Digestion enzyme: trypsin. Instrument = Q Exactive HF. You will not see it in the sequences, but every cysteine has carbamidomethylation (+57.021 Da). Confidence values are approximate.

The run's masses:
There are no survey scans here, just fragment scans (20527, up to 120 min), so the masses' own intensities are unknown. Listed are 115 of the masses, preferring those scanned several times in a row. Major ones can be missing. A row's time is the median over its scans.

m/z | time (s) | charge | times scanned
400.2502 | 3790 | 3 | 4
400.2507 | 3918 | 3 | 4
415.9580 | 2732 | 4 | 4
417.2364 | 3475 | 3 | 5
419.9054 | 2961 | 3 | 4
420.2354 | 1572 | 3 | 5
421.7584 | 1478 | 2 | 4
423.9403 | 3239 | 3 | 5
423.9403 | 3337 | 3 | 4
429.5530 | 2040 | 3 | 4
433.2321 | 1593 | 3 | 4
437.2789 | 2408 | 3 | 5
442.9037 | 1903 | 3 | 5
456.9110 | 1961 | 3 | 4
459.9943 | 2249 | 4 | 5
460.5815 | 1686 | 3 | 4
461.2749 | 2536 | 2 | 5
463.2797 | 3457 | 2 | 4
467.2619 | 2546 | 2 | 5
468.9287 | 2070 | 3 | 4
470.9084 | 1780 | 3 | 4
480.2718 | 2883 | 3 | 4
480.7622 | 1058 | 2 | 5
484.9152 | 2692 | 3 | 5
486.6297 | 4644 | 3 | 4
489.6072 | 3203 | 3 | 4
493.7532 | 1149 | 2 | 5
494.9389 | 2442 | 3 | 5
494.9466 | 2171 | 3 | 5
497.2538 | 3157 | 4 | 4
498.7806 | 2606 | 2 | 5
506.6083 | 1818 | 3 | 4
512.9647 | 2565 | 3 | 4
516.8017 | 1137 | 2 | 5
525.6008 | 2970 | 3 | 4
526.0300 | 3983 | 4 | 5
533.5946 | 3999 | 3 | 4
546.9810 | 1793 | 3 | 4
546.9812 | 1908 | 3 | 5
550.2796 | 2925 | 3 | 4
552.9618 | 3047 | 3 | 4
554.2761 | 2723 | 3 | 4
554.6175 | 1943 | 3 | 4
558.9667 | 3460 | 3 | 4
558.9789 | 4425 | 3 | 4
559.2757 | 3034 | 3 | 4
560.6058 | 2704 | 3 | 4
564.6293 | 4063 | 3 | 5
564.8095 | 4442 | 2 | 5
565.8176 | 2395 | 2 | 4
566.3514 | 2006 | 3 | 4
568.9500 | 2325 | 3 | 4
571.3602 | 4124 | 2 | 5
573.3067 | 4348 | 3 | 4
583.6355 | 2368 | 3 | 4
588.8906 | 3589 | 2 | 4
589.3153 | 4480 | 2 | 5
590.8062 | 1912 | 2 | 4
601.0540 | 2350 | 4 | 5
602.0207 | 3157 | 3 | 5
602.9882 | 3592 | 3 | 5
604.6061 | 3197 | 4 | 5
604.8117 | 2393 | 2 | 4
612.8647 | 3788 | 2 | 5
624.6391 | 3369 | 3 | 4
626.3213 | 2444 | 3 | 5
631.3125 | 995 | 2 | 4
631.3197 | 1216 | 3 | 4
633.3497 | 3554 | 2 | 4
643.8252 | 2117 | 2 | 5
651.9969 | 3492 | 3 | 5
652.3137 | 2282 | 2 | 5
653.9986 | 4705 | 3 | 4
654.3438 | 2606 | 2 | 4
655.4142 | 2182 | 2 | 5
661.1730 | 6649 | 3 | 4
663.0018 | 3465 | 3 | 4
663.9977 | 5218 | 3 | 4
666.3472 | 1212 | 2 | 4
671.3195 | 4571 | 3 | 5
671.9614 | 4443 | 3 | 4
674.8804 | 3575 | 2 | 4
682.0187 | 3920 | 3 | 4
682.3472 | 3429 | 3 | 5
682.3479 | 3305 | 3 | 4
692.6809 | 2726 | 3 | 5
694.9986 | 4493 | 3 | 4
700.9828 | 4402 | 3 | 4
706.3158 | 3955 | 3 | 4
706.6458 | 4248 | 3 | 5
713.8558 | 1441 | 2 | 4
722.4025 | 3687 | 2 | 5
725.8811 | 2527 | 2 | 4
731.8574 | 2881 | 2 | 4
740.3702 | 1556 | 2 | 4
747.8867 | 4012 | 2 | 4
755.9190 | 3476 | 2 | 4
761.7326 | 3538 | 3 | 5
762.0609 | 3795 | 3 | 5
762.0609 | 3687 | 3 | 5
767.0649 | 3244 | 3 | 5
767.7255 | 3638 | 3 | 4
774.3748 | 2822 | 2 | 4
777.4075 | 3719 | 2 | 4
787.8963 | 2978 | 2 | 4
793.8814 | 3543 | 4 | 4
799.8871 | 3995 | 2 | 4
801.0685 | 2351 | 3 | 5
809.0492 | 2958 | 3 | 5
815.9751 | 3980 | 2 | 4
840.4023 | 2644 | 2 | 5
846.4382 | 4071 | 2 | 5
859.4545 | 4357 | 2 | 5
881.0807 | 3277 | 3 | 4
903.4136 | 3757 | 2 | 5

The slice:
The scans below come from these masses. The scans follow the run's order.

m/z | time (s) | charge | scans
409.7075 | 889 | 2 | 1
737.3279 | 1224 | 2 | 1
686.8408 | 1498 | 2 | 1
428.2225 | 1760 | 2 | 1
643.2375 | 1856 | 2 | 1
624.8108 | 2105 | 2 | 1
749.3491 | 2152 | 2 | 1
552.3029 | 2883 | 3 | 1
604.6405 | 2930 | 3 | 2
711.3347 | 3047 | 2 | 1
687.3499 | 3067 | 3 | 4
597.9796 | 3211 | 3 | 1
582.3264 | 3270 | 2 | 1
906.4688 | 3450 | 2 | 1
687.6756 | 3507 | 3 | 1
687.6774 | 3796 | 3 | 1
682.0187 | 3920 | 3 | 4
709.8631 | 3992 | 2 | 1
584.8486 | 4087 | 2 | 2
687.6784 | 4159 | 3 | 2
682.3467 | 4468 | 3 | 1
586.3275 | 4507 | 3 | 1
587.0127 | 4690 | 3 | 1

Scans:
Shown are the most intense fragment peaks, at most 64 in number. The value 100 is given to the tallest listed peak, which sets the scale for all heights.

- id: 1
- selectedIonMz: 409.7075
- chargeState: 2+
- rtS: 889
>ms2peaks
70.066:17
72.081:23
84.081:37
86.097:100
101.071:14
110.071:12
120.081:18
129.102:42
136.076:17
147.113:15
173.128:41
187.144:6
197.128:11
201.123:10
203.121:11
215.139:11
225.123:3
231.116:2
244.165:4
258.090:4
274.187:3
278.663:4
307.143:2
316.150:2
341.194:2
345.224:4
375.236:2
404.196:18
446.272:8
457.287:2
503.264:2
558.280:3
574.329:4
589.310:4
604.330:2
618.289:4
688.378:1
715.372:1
Interpretation: TVDVPCK, high
Ion assignments: 70.07 [imm. P]; 72.08 [imm. V]; 84.08 [imm. K-17]; 129.10 [y1-18]; 147.11 [y1]; 173.13 [a2]; 201.12 [b2]; 307.14 [y2]; 316.15 [b3]; 404.20 [y3]; 503.26 [y4]; 618.29 [y5]

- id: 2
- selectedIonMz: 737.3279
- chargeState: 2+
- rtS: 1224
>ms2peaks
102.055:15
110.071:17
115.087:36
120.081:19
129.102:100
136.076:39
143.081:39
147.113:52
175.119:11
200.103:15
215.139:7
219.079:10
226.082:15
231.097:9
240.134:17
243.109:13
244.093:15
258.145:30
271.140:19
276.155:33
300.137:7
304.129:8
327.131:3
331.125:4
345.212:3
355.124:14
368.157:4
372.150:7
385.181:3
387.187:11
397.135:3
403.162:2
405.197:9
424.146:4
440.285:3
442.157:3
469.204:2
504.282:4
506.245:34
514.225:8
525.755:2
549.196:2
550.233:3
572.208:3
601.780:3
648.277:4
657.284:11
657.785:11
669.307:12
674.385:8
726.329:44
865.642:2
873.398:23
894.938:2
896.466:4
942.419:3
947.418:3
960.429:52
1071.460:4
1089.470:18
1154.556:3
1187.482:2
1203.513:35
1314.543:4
Interpretation: AAQNESFGYTEEK, high
Ion assignments: 102.06 [imm. E]; 115.09 [a2]; 120.08 [imm. F]; 129.10 [y1-18]; 136.08 [imm. Y]; 143.08 [b2]; 147.11 [y1]; 200.10 [int(AQ)]; 226.08 [int(NE-18)]; 231.10 [int(TE)]; 243.11 [int(QN)]; 244.09 [int(NE)]; 258.15 [y2-18]; 271.14 [b3]; 276.16 [y2]; 331.13 [int(NES)]; 368.16 [b4-17]; 372.15 [int(QNE)]; 385.18 [b4]; 387.19 [y3-18]; 405.20 [y3]; 469.20 [int(FGYT)]; 506.25 [y4]; 514.23 [b5]; 657.28 [y11-18^2]; 657.79 [y11-18^2 M+1]; 669.31 [y5]; 726.33 [y6]; 873.40 [y7]; 942.42 [y8-18]; 960.43 [y8]; 1071.46 [y9-18]; 1089.47 [y9]; 1203.51 [y10]; 1314.54 [y11-17]

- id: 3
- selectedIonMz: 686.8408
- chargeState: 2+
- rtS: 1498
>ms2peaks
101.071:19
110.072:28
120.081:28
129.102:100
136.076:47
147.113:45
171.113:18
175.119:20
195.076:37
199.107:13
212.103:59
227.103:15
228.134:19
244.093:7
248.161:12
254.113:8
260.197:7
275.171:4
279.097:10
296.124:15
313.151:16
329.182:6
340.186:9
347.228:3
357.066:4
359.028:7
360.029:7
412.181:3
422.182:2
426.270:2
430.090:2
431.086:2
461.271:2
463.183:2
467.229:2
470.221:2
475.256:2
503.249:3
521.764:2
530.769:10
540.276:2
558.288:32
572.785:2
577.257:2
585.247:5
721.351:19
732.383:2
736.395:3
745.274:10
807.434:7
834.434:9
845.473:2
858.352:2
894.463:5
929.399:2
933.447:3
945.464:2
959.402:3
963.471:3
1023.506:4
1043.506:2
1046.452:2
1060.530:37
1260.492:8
Interpretation: no peptide assigned

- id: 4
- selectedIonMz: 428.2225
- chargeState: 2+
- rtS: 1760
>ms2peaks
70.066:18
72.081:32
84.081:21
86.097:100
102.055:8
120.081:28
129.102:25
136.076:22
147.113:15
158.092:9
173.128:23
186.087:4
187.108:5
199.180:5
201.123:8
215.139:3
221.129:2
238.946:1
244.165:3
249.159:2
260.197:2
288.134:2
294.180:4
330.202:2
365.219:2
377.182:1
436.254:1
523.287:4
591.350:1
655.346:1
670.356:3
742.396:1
Interpretation: NAFSAAFK, high
Ion assignments: 84.08 [imm. K-17]; 120.08 [imm. F]; 129.10 [y1-18]; 147.11 [y1]; 158.09 [a2]; 186.09 [b2]; 294.18 [y2]; 365.22 [y3]; 436.25 [y4]; 523.29 [y5]; 670.36 [y6]

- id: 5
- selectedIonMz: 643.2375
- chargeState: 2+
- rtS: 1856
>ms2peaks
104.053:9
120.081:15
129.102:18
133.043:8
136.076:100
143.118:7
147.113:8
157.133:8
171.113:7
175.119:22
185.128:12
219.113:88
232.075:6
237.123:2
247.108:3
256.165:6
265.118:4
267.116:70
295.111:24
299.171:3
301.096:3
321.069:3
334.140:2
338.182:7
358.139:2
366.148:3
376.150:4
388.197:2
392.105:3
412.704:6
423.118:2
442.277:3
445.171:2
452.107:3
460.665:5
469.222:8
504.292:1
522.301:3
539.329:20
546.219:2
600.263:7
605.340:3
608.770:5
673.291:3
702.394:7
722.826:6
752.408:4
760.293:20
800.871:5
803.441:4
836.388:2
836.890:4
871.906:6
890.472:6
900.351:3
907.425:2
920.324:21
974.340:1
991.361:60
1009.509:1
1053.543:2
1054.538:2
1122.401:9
Interpretation: YMACCMMYR, high
Ion assignments: 104.05 [imm. M]; 133.04 [imm. C(cam)]; 136.08 [imm. Y]; 175.12 [y1]; 232.08 [int(AC)]; 267.12 [a2]; 295.11 [b2]; 321.07 [int(CC)]; 338.18 [y2]; 366.15 [b3]; 392.11 [int(ACC)]; 423.12 [int(CMM)]; 452.11 [int(CCM)]; 460.67 [y6^2]; 469.22 [y3]; 600.26 [y4]; 760.29 [y5]; 920.32 [y6]; 974.34 [y7-17]; 991.36 [y7]; 1122.40 [y8]

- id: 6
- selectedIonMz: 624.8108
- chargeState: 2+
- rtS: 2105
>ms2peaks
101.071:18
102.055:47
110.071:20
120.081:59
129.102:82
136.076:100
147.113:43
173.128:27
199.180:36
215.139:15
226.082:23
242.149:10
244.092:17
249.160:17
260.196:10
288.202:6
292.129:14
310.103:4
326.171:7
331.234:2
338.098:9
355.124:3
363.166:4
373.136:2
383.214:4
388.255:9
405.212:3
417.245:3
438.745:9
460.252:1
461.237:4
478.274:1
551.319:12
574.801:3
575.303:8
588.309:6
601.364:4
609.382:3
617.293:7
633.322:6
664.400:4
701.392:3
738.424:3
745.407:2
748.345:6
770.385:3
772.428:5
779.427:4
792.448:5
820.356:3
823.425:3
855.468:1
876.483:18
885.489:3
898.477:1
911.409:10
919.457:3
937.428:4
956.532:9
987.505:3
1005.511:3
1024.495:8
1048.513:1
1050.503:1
Interpretation: ENEPDIYGAIK, high
Ion assignments: 102.06 [a1]; 129.10 [y1-18]; 136.08 [imm. Y]; 147.11 [y1]; 226.08 [b2-18]; 242.15 [int(GAI)]; 244.09 [b2]; 260.20 [y2]; 326.17 [int(PDI)]; 331.23 [y3]; 355.12 [b3-18]; 373.14 [b3]; 388.26 [y4]; 405.21 [int(IYGA)]; 438.75 [y8^2]; 551.32 [y5]; 617.29 [int(PDIYGA)]; 664.40 [y6]; 779.43 [y7]; 876.48 [y8]; 987.51 [y9-18]
Probable co-eluting peptide: YQAFELIHAR (2+), giving 292.13 [b2]; 363.17 [b3]; 383.21 [y3]; 609.38 [y5]; 738.42 [y6]; 885.49 [y7]; 956.53 [y8]

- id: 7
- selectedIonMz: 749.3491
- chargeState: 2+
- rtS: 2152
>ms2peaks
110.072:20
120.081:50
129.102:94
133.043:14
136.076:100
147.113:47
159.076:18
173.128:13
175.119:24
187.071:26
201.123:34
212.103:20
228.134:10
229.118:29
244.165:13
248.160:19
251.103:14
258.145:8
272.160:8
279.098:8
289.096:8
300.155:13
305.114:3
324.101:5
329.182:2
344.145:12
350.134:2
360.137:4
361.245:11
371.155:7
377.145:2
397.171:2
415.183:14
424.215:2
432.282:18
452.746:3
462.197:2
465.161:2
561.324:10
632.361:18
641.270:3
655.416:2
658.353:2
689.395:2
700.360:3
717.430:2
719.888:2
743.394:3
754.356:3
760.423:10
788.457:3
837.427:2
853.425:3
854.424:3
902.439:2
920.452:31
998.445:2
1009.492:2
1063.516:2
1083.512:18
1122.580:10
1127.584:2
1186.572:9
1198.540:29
Interpretation: ADIDYCQAEALTK, medium
Ion assignments: 129.10 [y1-18]; 133.04 [imm. C(cam)]; 136.08 [imm. Y]; 147.11 [y1]; 159.08 [a2]; 187.07 [b2]; 201.12 [int(DI-28)]; 229.12 [int(DI)]; 248.16 [y2]; 251.10 [int(DY-28)]; 272.16 [a3]; 279.10 [int(DY)]; 289.10 [int(CQ)]; 300.16 [b3]; 324.10 [int(YC)]; 344.15 [int(DID)]; 360.14 [int(CQA)]; 361.25 [y3]; 397.17 [b4-18]; 415.18 [b4]; 432.28 [y4]; 561.32 [y5]; 632.36 [y6]; 743.39 [y7-17]; 760.42 [y7]; 902.44 [y8-18]; 920.45 [y8]; 1083.51 [y9]; 1198.54 [y10]

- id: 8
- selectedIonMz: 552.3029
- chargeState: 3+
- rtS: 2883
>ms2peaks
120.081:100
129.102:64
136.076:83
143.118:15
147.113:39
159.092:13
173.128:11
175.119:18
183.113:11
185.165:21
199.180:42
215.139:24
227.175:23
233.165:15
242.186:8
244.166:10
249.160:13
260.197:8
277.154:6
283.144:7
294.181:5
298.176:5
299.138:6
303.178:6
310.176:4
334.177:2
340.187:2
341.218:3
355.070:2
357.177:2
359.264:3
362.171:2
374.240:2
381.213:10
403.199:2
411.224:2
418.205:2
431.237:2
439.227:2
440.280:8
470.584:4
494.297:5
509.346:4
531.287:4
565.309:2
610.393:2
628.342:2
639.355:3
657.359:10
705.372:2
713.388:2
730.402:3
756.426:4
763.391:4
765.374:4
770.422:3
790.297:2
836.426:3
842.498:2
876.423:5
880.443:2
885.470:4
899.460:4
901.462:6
Interpretation: KIGPITCEVYIFSK, fairly high
Ion assignments: 120.08 [imm. F]; 129.10 [y1-18]; 136.08 [imm. Y]; 147.11 [y1]; 215.14 [int(IT)]; 242.19 [b2]; 249.16 [int(YI-28)]; 277.15 [int(YI)]; 381.21 [y3]; 494.30 [y4]; 509.35 [b5]; 610.39 [b6]; 639.36 [y5-18]; 657.36 [y5]; 756.43 [y6]; 770.42 [b7]; 885.47 [y7]; 899.46 [b8]

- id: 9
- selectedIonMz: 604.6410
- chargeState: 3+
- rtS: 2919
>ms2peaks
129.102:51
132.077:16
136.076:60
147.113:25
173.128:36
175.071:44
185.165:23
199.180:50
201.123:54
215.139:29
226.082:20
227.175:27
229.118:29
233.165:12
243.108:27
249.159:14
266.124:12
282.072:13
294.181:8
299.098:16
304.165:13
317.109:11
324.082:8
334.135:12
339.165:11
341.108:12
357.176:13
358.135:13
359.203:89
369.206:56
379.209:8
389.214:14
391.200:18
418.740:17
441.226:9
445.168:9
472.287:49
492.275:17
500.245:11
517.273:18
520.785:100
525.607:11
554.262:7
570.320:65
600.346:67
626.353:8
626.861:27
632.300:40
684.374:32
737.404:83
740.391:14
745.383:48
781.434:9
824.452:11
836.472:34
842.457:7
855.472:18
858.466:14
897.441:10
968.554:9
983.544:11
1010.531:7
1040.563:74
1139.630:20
Interpretation: DSNQDLVGFVHQIPSR, high
Ion assignments: 175.07 [a2]; 201.12 [int(DL-28)]; 229.12 [int(DL)]; 243.11 [int(NQ)]; 266.12 [int(HQ)]; 299.10 [b3-18]; 304.17 [int(VGF)]; 317.11 [b3]; 357.18 [int(QDL)]; 358.14 [int(NQD)]; 359.20 [y3]; 369.21 [y6^2]; 379.21 [int(HQI)]; 418.74 [y7^2]; 441.23 [int(GFVH)]; 445.17 [b4]; 472.29 [y4]; 492.28 [y8^2]; 520.79 [y9^2]; 570.32 [y10^2]; 600.35 [y5]; 626.86 [y11^2]; 684.37 [y12^2]; 737.40 [y6]; 836.47 [y7]; 983.54 [y8]; 1040.56 [y9]; 1139.63 [y10]

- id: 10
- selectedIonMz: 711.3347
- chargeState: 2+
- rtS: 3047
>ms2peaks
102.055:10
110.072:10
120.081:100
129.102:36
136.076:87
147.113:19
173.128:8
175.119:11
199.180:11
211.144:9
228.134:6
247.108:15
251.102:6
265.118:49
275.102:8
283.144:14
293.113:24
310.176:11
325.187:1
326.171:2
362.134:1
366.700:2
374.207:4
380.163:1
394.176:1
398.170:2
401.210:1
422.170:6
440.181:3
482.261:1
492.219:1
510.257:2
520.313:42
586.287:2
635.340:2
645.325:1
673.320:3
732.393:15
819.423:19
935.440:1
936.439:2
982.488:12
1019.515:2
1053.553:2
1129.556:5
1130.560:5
Interpretation: EYFYSPDPLYK, high
Ion assignments: 102.06 [a1]; 120.08 [imm. F]; 129.10 [y1-18]; 136.08 [imm. Y]; 147.11 [y1]; 211.14 [int(PL)]; 251.10 [int(YS)]; 265.12 [a2]; 275.10 [b2-18]; 293.11 [b2]; 310.18 [y2]; 326.17 [int(DPL)]; 366.70 [y6^2]; 374.21 [int(PLY)]; 380.16 [int(FYS-18)]; 398.17 [int(FYS)]; 401.21 [y7-18^2]; 422.17 [b3-18]; 440.18 [b3]; 520.31 [y4]; 586.29 [int(PDPLY)]; 635.34 [y5]; 732.39 [y6]; 819.42 [y7]; 982.49 [y8]; 1129.56 [y9]; 1130.56 [y9 M+1]

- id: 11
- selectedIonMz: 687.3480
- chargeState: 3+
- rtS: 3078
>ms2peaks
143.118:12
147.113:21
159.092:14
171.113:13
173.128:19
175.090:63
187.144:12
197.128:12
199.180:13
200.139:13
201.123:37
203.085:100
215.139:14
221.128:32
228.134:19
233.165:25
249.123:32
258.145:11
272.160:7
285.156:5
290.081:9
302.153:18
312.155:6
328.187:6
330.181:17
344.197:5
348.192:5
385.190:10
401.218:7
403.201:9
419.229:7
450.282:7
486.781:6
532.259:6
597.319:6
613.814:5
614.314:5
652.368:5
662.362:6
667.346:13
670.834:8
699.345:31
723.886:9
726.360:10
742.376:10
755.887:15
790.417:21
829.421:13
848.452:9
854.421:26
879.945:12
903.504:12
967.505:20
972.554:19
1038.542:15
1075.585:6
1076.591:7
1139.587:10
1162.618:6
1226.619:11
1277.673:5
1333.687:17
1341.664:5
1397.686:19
Interpretation: MAVTFIGNSTAIQEM[Oxidation]FKR, high
Ion assignments: 143.12 [int(AV-28)]; 171.11 [int(AV)]; 173.13 [int(VT-28)]; 175.09 [a2]; 201.12 [int(VT)]; 203.09 [b2]; 221.13 [int(TF-28)]; 249.12 [int(TF)]; 272.16 [int(AVT)]; 285.16 [int(IGN)]; 302.15 [b3]; 330.18 [int(VTF-18)]; 348.19 [int(VTF)]; 385.19 [b4-18]; 403.20 [b4]; 419.23 [int(AVTF)]; 450.28 [y3]; 532.26 [b5-18]; 597.32 [y4]; 613.81 [y10^2]; 614.31 [y10^2 M+1]; 662.36 [y5-64]; 667.35 [y12-64^2]; 670.83 [y11^2]; 699.35 [y12^2]; 723.89 [y13-64^2]; 726.36 [y5]; 755.89 [y13^2]; 790.42 [y6-64]; 829.42 [y14^2]; 854.42 [y6]; 879.95 [y15^2]; 903.50 [y7-64]; 967.51 [y7]; 1038.54 [y8]; 1075.59 [y9-64]; 1076.59 [y9-64 M+1]; 1139.59 [y9]; 1162.62 [y10-64]; 1226.62 [y10]; 1333.69 [y12-64]; 1397.69 [y12]

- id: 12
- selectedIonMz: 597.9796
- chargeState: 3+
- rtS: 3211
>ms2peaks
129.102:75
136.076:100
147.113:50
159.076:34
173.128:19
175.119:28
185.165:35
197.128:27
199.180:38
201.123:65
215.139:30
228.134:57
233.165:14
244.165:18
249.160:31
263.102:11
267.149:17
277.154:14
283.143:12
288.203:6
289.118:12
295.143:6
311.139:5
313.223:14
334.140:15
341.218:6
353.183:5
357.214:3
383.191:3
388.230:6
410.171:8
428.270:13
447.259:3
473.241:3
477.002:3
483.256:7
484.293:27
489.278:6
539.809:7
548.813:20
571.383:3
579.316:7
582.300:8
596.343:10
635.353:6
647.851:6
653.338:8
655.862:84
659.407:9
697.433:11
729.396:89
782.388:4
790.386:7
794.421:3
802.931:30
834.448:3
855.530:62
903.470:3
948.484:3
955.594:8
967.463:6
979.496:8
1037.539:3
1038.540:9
Interpretation: DAFFDVENRPVIVGGR as its M+1 isotope, fairly high
Ion assignments: 159.08 [a2]; 175.12 [y1]; 334.14 [b3]; 388.23 [y4]; 410.17 [int(FFD)]; 484.29 [y9^2]; 539.81 [y10-18^2]; 548.81 [y10^2]; 655.86 [y12^2]; 697.43 [y7]; 729.40 [y13^2]; 794.42 [y14-17^2]; 802.93 [y14^2]

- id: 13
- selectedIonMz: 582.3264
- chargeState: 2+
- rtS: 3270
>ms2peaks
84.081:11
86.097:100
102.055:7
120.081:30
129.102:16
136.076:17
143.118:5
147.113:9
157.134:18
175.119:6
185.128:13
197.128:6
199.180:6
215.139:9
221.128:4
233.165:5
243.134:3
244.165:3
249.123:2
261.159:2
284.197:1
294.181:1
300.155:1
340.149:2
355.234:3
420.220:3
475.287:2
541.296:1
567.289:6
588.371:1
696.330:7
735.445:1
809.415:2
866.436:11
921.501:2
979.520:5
Interpretation: AILGIEFGSTR, high
Ion assignments: 86.10 [imm. L/I]; 102.06 [imm. E]; 120.08 [imm. F]; 157.13 [a2]; 175.12 [y1]; 185.13 [b2]; 215.14 [int(IE-28)]; 243.13 [int(IE)]; 284.20 [int(ILG)]; 300.16 [int(GIE)]; 355.23 [b4]; 420.22 [y4]; 567.29 [y5]; 696.33 [y6]; 809.42 [y7]; 866.44 [y8]; 979.52 [y9]

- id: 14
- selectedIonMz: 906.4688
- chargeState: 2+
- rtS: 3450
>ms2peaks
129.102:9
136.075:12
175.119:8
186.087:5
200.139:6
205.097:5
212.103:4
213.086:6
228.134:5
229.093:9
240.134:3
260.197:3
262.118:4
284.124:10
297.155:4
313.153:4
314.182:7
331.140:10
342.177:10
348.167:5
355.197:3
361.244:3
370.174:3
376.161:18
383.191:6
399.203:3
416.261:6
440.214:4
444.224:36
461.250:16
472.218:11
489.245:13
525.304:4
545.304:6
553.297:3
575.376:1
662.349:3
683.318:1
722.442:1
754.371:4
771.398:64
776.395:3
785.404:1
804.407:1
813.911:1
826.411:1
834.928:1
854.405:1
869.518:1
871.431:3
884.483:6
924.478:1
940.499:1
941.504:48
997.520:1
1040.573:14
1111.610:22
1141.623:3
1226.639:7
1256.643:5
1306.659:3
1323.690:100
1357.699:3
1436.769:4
Interpretation: FGGNLPDAVGIPEEQLR, high
Ion assignments: 175.12 [y1]; 200.14 [int(NL-28)]; 205.10 [b2]; 213.09 [int(PD)]; 228.13 [int(NL)]; 229.09 [int(GGN)]; 262.12 [b3]; 284.12 [int(PDA)]; 342.18 [int(GGNL)]; 348.17 [a4]; 376.16 [b4]; 383.19 [int(PDAV)]; 416.26 [y3]; 440.21 [int(NLPD)]; 461.25 [a5]; 472.22 [b5-17]; 489.25 [b5]; 545.30 [y4]; 553.30 [int(PDAVGI)]; 662.35 [y12^2]; 683.32 [b7-18]; 754.37 [y6-17]; 771.40 [y6]; 854.41 [b9-17]; 871.43 [b9]; 884.48 [y7]; 924.48 [y8-17]; 941.50 [y8]; 1040.57 [y9]; 1111.61 [y10]; 1226.64 [y11]; 1306.66 [y12-17]; 1323.69 [y12]; 1436.77 [y13]

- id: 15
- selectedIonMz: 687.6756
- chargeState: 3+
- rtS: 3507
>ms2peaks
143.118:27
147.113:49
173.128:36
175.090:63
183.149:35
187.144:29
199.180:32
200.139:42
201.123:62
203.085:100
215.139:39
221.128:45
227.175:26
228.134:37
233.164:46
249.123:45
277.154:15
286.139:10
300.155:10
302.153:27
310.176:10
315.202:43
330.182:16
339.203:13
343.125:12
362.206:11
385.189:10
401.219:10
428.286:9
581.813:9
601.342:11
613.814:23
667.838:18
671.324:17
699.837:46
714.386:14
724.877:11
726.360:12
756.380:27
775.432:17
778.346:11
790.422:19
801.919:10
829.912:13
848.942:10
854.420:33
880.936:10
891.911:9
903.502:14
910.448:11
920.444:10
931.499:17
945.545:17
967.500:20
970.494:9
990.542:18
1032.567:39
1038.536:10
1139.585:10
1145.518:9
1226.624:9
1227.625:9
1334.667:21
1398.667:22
Against scan 11, the neutral mass is about 0.98 Da heavier. Recurring here: that scan's b3, y5, y6, y7, y8, y9, y10 and y10^2. Shifted by that mass, divided by the ion's charge: scan 11's y11^2 to 671.32, y12 to 1398.67, y12^2 to 699.84, y13^2 to 756.38, y14^2 to 829.91.
Interpretation: MAVTFIGN[Deamidated]STAIQEM[Oxidation]FKR, high
Ion assignments: 175.09 [a2]; 203.09 [b2]; 286.14 [int(IGN[Deamidated])]; 302.15 [b3]; 362.21 [int(TFI)]; 385.19 [b4-18]; 581.81 [y10-64^2]; 613.81 [y10^2]; 667.84 [y12-64^2]; 671.32 [y11^2]; 699.84 [y12^2]; 726.36 [y5]; 756.38 [y13^2]; 790.42 [y6-64]; 829.91 [y14^2]; 854.42 [y6]; 903.50 [y7-64]; 967.50 [y7]; 1038.54 [y8]; 1139.59 [y9]; 1226.62 [y10]; 1227.63 [y10 M+1]; 1334.67 [y12-64]; 1398.67 [y12]

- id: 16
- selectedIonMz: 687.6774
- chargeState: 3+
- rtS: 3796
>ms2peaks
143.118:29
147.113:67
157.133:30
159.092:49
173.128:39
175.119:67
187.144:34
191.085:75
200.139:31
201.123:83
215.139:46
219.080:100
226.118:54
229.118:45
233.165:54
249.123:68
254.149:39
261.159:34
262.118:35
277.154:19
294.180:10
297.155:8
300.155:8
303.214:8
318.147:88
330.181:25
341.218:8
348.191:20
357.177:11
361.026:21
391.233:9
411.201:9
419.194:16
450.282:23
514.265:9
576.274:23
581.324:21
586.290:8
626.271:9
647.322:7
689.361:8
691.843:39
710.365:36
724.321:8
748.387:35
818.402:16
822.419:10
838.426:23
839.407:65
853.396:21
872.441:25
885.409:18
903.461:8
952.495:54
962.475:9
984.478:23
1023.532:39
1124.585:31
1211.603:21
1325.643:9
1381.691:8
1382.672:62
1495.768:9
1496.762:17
Interpretation: M[Oxidation]AVTFIGNSTAIQ[Deamidated]EMFKR, high
Ion assignments: 173.13 [int(VT-28)]; 175.12 [y1]; 191.09 [a2]; 201.12 [int(VT)]; 219.08 [b2]; 233.17 [int(FI-28)]; 249.12 [int(TF)]; 254.15 [b3-64]; 261.16 [int(FI)]; 303.21 [y2]; 318.15 [b3]; 330.18 [int(VTF-18)]; 348.19 [int(VTF)]; 411.20 [y6-18^2]; 419.19 [b4]; 450.28 [y3]; 581.32 [y4]; 691.84 [y12^2]; 710.37 [y5]; 748.39 [y13^2]; 839.41 [y6]; 872.44 [y15^2]; 952.50 [y7]; 1023.53 [y8]; 1124.59 [y9]; 1211.60 [y10]; 1325.64 [y11]; 1382.67 [y12]; 1495.77 [y13]

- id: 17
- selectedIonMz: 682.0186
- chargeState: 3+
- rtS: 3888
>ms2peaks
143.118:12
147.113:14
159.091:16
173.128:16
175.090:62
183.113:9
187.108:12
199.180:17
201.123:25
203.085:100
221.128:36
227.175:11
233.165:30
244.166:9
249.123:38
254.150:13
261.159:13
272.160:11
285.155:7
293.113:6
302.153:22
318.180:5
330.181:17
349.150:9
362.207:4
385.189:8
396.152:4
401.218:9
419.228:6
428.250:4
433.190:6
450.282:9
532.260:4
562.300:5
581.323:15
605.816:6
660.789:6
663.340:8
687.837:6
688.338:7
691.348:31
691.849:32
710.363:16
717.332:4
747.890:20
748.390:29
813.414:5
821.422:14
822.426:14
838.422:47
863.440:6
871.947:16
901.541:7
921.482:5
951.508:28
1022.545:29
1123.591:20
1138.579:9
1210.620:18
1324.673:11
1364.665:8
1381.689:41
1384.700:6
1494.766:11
Against scan 11, the neutral mass is about 15.99 Da lighter. Shared peaks include scan 11's b2, b3 and y3. Shifted by that mass: scan 11's y4 to 581.32, y5 to 710.36, y6 to 838.42, y7 to 951.51, y8 to 1022.55.
Interpretation: MAVTFIGNSTAIQEMFKR, high
Ion assignments: 173.13 [int(VT-28)]; 175.09 [a2]; 183.11 [int(VT-18)]; 201.12 [int(VT)]; 203.09 [b2]; 221.13 [int(TF-28)]; 233.17 [int(FI-28)]; 249.12 [int(TF)]; 254.15 [int(AVT-18)]; 261.16 [int(FI)]; 272.16 [int(AVT)]; 285.16 [int(IGN)]; 302.15 [b3]; 318.18 [int(FIG)]; 362.21 [int(TFI)]; 385.19 [b4-18]; 419.23 [int(AVTF)]; 450.28 [y3]; 532.26 [b5-18]; 562.30 [y9^2]; 581.32 [y4]; 605.82 [y10^2]; 691.35 [y12^2]; 691.85 [y12^2 M+1]; 710.36 [y5]; 747.89 [y13^2]; 748.39 [y13^2 M+1]; 821.42 [y14^2]; 838.42 [y6]; 863.44 [y15-17^2]; 871.95 [y15^2]; 921.48 [y16^2]; 951.51 [y7]; 1022.55 [y8]; 1123.59 [y9]; 1210.62 [y10]; 1324.67 [y11]; 1364.67 [y12-17]; 1381.69 [y12]; 1494.77 [y13]

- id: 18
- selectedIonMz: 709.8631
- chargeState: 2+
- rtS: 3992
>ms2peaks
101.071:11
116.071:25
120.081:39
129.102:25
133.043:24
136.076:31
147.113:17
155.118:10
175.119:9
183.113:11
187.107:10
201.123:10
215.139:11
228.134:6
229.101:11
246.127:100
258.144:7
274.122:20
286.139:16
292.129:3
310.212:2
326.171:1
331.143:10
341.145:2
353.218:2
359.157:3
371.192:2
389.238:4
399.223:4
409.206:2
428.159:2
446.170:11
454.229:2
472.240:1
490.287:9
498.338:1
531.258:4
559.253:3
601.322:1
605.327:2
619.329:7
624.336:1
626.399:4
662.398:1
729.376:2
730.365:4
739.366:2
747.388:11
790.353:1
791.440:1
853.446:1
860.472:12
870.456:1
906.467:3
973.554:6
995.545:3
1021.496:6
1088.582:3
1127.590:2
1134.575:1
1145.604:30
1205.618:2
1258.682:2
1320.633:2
Interpretation: CIGDLIAGDSKNR, medium
Ion assignments: 133.04 [a1]; 175.12 [y1]; 246.13 [a2]; 274.12 [b2]; 286.14 [int(IGD)]; 331.14 [b3]; 399.22 [int(IGDL)]; 428.16 [b4-18]; 446.17 [b4]; 559.25 [b5]; 619.33 [y5]; 729.38 [y7-18]; 730.37 [y7-17]; 747.39 [y7]; 860.47 [y8]; 973.55 [y9]; 1088.58 [y10]; 1127.59 [y11-18]; 1145.60 [y11]; 1258.68 [y12]

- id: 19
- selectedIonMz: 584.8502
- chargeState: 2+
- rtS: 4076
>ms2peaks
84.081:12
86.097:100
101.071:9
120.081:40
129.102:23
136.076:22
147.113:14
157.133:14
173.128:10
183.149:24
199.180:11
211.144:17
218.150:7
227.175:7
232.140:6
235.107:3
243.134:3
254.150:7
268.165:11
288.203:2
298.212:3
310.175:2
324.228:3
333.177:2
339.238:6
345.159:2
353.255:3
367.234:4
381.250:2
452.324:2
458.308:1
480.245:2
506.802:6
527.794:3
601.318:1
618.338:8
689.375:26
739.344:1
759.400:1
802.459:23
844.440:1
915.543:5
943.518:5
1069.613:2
Interpretation: VGPLLACLLGR, high
Ion assignments: 86.10 [imm. L/I]; 129.10 [a2]; 183.15 [int(PL-28)]; 199.18 [int(LL-28)]; 211.14 [int(PL)]; 227.18 [int(LL)]; 232.14 [y2]; 254.15 [b3]; 268.17 [int(GPL)]; 298.21 [int(LLA)]; 324.23 [int(PLL)]; 339.24 [a4]; 345.16 [int(LAC)]; 367.23 [b4]; 381.25 [int(GPLL)]; 458.31 [y4]; 506.80 [y9^2]; 601.32 [y5-17]; 618.34 [y5]; 689.38 [y6]; 802.46 [y7]; 915.54 [y8]; 1069.61 [y10]

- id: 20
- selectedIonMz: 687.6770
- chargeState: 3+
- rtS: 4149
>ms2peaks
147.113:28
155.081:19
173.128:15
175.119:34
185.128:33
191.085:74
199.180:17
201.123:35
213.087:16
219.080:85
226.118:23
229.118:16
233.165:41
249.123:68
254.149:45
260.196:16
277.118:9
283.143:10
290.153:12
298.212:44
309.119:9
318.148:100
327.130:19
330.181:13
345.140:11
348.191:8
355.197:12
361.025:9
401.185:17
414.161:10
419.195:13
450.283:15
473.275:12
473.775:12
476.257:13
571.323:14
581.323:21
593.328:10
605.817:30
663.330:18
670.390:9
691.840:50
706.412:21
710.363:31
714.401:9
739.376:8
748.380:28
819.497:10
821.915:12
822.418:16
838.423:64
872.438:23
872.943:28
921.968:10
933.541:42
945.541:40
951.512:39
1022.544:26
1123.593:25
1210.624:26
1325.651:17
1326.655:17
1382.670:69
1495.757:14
The same precursor as scan 16, but 6 min later. A modification may sit on another residue here, which would move the fragments between the two sites. The peaks in common include that scan's y4, y5, y11, y12, y12^2, y13, y13^2 and y15^2.
Interpretation: M[Oxidation]AVTFIGN[Deamidated]STAIQEMFKR, high
Ion assignments: 155.08 [b2-64]; 173.13 [int(VT-28)]; 175.12 [y1]; 185.13 [int(AI)]; 191.09 [a2]; 201.12 [int(VT)]; 219.08 [b2]; 249.12 [int(TF)]; 254.15 [b3-64]; 290.15 [a3]; 318.15 [b3]; 330.18 [int(VTF-18)]; 348.19 [int(VTF)]; 355.20 [b4-64]; 401.19 [b4-18]; 419.20 [b4]; 450.28 [y3]; 476.26 [y7^2]; 581.32 [y4]; 605.82 [y10^2]; 663.33 [y11^2]; 691.84 [y12^2]; 710.36 [y5]; 739.38 [y13-18^2]; 748.38 [y13^2]; 821.92 [y14^2]; 822.42 [y14^2 M+1]; 838.42 [y6]; 872.44 [y15^2]; 872.94 [y15^2 M+1]; 921.97 [y16^2]; 951.51 [y7]; 1022.54 [y8]; 1123.59 [y9]; 1210.62 [y10]; 1325.65 [y11]; 1326.66 [y11 M+1]; 1382.67 [y12]; 1495.76 [y13]

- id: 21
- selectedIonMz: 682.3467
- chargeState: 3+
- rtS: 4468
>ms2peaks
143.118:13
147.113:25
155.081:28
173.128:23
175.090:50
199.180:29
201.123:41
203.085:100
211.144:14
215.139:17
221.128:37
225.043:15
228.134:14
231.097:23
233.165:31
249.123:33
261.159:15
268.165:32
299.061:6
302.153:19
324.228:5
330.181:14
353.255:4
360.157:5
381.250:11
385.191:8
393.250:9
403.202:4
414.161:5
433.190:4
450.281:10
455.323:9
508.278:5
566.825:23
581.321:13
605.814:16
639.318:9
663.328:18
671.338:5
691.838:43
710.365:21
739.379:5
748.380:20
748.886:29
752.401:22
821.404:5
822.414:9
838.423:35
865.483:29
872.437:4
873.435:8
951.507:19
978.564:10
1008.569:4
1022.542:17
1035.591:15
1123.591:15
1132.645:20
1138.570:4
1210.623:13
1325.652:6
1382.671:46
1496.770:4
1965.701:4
Compared with scan 17, the neutral mass is about 0.98 Da heavier. Shared peaks include scan 17's y4, y5, y6, y7, y8, y9, y10 and y10^2. Moved by the same mass, divided by the ion's charge: that scan's y11 to 1325.65, y12 to 1382.67, y12^2 to 691.84, y13^2 to 748.38, y15^2 to 872.44.
Interpretation: MAVTFIGN[Deamidated]STAIQEMFKR, high
Ion assignments: 173.13 [int(VT-28)]; 175.09 [a2]; 201.12 [int(VT)]; 203.09 [b2]; 221.13 [int(TF-28)]; 233.17 [int(FI-28)]; 249.12 [int(TF)]; 261.16 [int(FI)]; 302.15 [b3]; 385.19 [b4-18]; 403.20 [b4]; 450.28 [y3]; 581.32 [y4]; 605.81 [y10^2]; 663.33 [y11^2]; 691.84 [y12^2]; 710.37 [y5]; 739.38 [y13-18^2]; 748.38 [y13^2]; 748.89 [y13^2 M+1]; 821.40 [y6-17]; 838.42 [y6]; 872.44 [y15^2]; 951.51 [y7]; 1022.54 [y8]; 1123.59 [y9]; 1210.62 [y10]; 1325.65 [y11]; 1382.67 [y12]

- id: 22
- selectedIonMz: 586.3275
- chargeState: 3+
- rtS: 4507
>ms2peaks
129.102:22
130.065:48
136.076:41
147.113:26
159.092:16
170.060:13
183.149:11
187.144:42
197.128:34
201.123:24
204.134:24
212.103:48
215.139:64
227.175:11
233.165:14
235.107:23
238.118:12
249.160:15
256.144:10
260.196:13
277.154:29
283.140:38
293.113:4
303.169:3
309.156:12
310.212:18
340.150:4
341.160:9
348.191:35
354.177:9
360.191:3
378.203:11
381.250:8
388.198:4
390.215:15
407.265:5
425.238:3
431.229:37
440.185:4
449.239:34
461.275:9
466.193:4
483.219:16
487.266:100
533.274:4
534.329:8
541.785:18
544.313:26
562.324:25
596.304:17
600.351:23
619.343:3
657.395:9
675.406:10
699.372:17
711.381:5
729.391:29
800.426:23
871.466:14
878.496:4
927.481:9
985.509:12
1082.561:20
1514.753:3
Interpretation: ITIYAIPNAAELPWGK, high
Ion assignments: 129.10 [y1-18]; 136.08 [imm. Y]; 147.11 [y1]; 159.09 [imm. W]; 187.14 [a2]; 197.13 [b2-18]; 204.13 [y2]; 212.10 [int(PN)]; 215.14 [b2]; 235.11 [int(YA)]; 249.16 [int(IY-28)]; 277.15 [int(IY)]; 283.14 [int(PNA)]; 310.21 [b3-18]; 341.16 [int(PWG)]; 348.19 [int(IYA)]; 354.18 [int(PNAA)]; 360.19 [int(TIY-18)]; 378.20 [int(TIY)]; 390.22 [y3]; 449.24 [int(TIYA)]; 461.28 [int(IYAI)]; 483.22 [int(PNAAE)]; 487.27 [y4]; 533.27 [y10-17^2]; 534.33 [a5]; 541.79 [y10^2]; 544.31 [b5-18]; 562.32 [b5]; 596.30 [int(PNAAEL)]; 600.35 [y5]; 657.40 [b6-18]; 675.41 [b6]; 711.38 [y6-18]; 729.39 [y6]; 800.43 [y7]; 871.47 [y8]; 985.51 [y9]; 1082.56 [y10]

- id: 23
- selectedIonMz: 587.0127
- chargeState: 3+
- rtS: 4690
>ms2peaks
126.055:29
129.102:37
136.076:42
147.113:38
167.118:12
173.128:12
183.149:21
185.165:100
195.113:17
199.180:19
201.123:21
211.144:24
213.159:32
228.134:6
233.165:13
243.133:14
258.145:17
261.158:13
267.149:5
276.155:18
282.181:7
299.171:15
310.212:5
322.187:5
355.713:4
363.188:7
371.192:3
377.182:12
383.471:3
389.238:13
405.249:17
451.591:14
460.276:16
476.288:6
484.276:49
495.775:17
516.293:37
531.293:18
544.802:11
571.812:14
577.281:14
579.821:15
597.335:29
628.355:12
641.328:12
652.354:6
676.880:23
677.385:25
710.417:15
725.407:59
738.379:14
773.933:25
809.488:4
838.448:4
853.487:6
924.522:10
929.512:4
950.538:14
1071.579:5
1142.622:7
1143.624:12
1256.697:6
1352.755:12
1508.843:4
Interpretation: LVPPPLAFDVLHAIEK, medium
Ion assignments: 129.10 [y1-18]; 147.11 [y1]; 167.12 [int(PP-28)]; 183.15 [int(PL-28)]; 185.17 [a2]; 195.11 [int(PP)]; 211.14 [int(PL)]; 213.16 [b2]; 243.13 [int(IE)]; 258.15 [y2-18]; 276.16 [y2]; 282.18 [int(PLA)]; 299.17 [y5^2]; 310.21 [b3]; 322.19 [int(LHA)]; 355.71 [y6^2]; 389.24 [y3]; 405.25 [y7^2]; 460.28 [y4]; 476.29 [int(PPPLA)]; 516.29 [y14^3]; 571.81 [y10^2]; 597.34 [y5]; 628.36 [y11^2]; 641.33 [int(PPLAFD)]; 676.88 [y12^2]; 677.39 [y12^2 M+1]; 710.42 [y6]; 725.41 [y13^2]; 773.93 [y14^2]; 809.49 [y7]; 924.52 [y8]; 950.54 [b9]; 1071.58 [y9]; 1142.62 [y10]; 1352.76 [y12]

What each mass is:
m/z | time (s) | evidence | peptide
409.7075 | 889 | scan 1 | TVDVPCK
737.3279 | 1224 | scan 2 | AAQNESFGYTEEK
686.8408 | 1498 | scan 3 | not assigned
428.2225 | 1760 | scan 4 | NAFSAAFK
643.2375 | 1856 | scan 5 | YMACCMMYR
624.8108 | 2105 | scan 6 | ENEPDIYGAIK
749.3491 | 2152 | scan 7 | ADIDYCQAEALTK (uncertain)
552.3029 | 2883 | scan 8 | KIGPITCEVYIFSK
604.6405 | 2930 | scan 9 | DSNQDLVGFVHQIPSR
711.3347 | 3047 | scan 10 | EYFYSPDPLYK
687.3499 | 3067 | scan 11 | MAVTFIGNSTAIQEM[Oxidation]FKR
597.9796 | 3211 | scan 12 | DAFFDVENRPVIVGGR as its M+1 isotope
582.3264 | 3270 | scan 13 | AILGIEFGSTR
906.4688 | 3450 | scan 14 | FGGNLPDAVGIPEEQLR
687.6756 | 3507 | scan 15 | MAVTFIGN[Deamidated]STAIQEM[Oxidation]FKR
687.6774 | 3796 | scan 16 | M[Oxidation]AVTFIGNSTAIQ[Deamidated]EMFKR
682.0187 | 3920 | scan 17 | MAVTFIGNSTAIQEMFKR
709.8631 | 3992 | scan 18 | CIGDLIAGDSKNR (uncertain)
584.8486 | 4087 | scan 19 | VGPLLACLLGR
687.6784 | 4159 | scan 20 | M[Oxidation]AVTFIGN[Deamidated]STAIQEMFKR
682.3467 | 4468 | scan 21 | MAVTFIGN[Deamidated]STAIQEMFKR
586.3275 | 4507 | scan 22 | ITIYAIPNAAELPWGK
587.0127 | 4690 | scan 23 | LVPPPLAFDVLHAIEK (uncertain)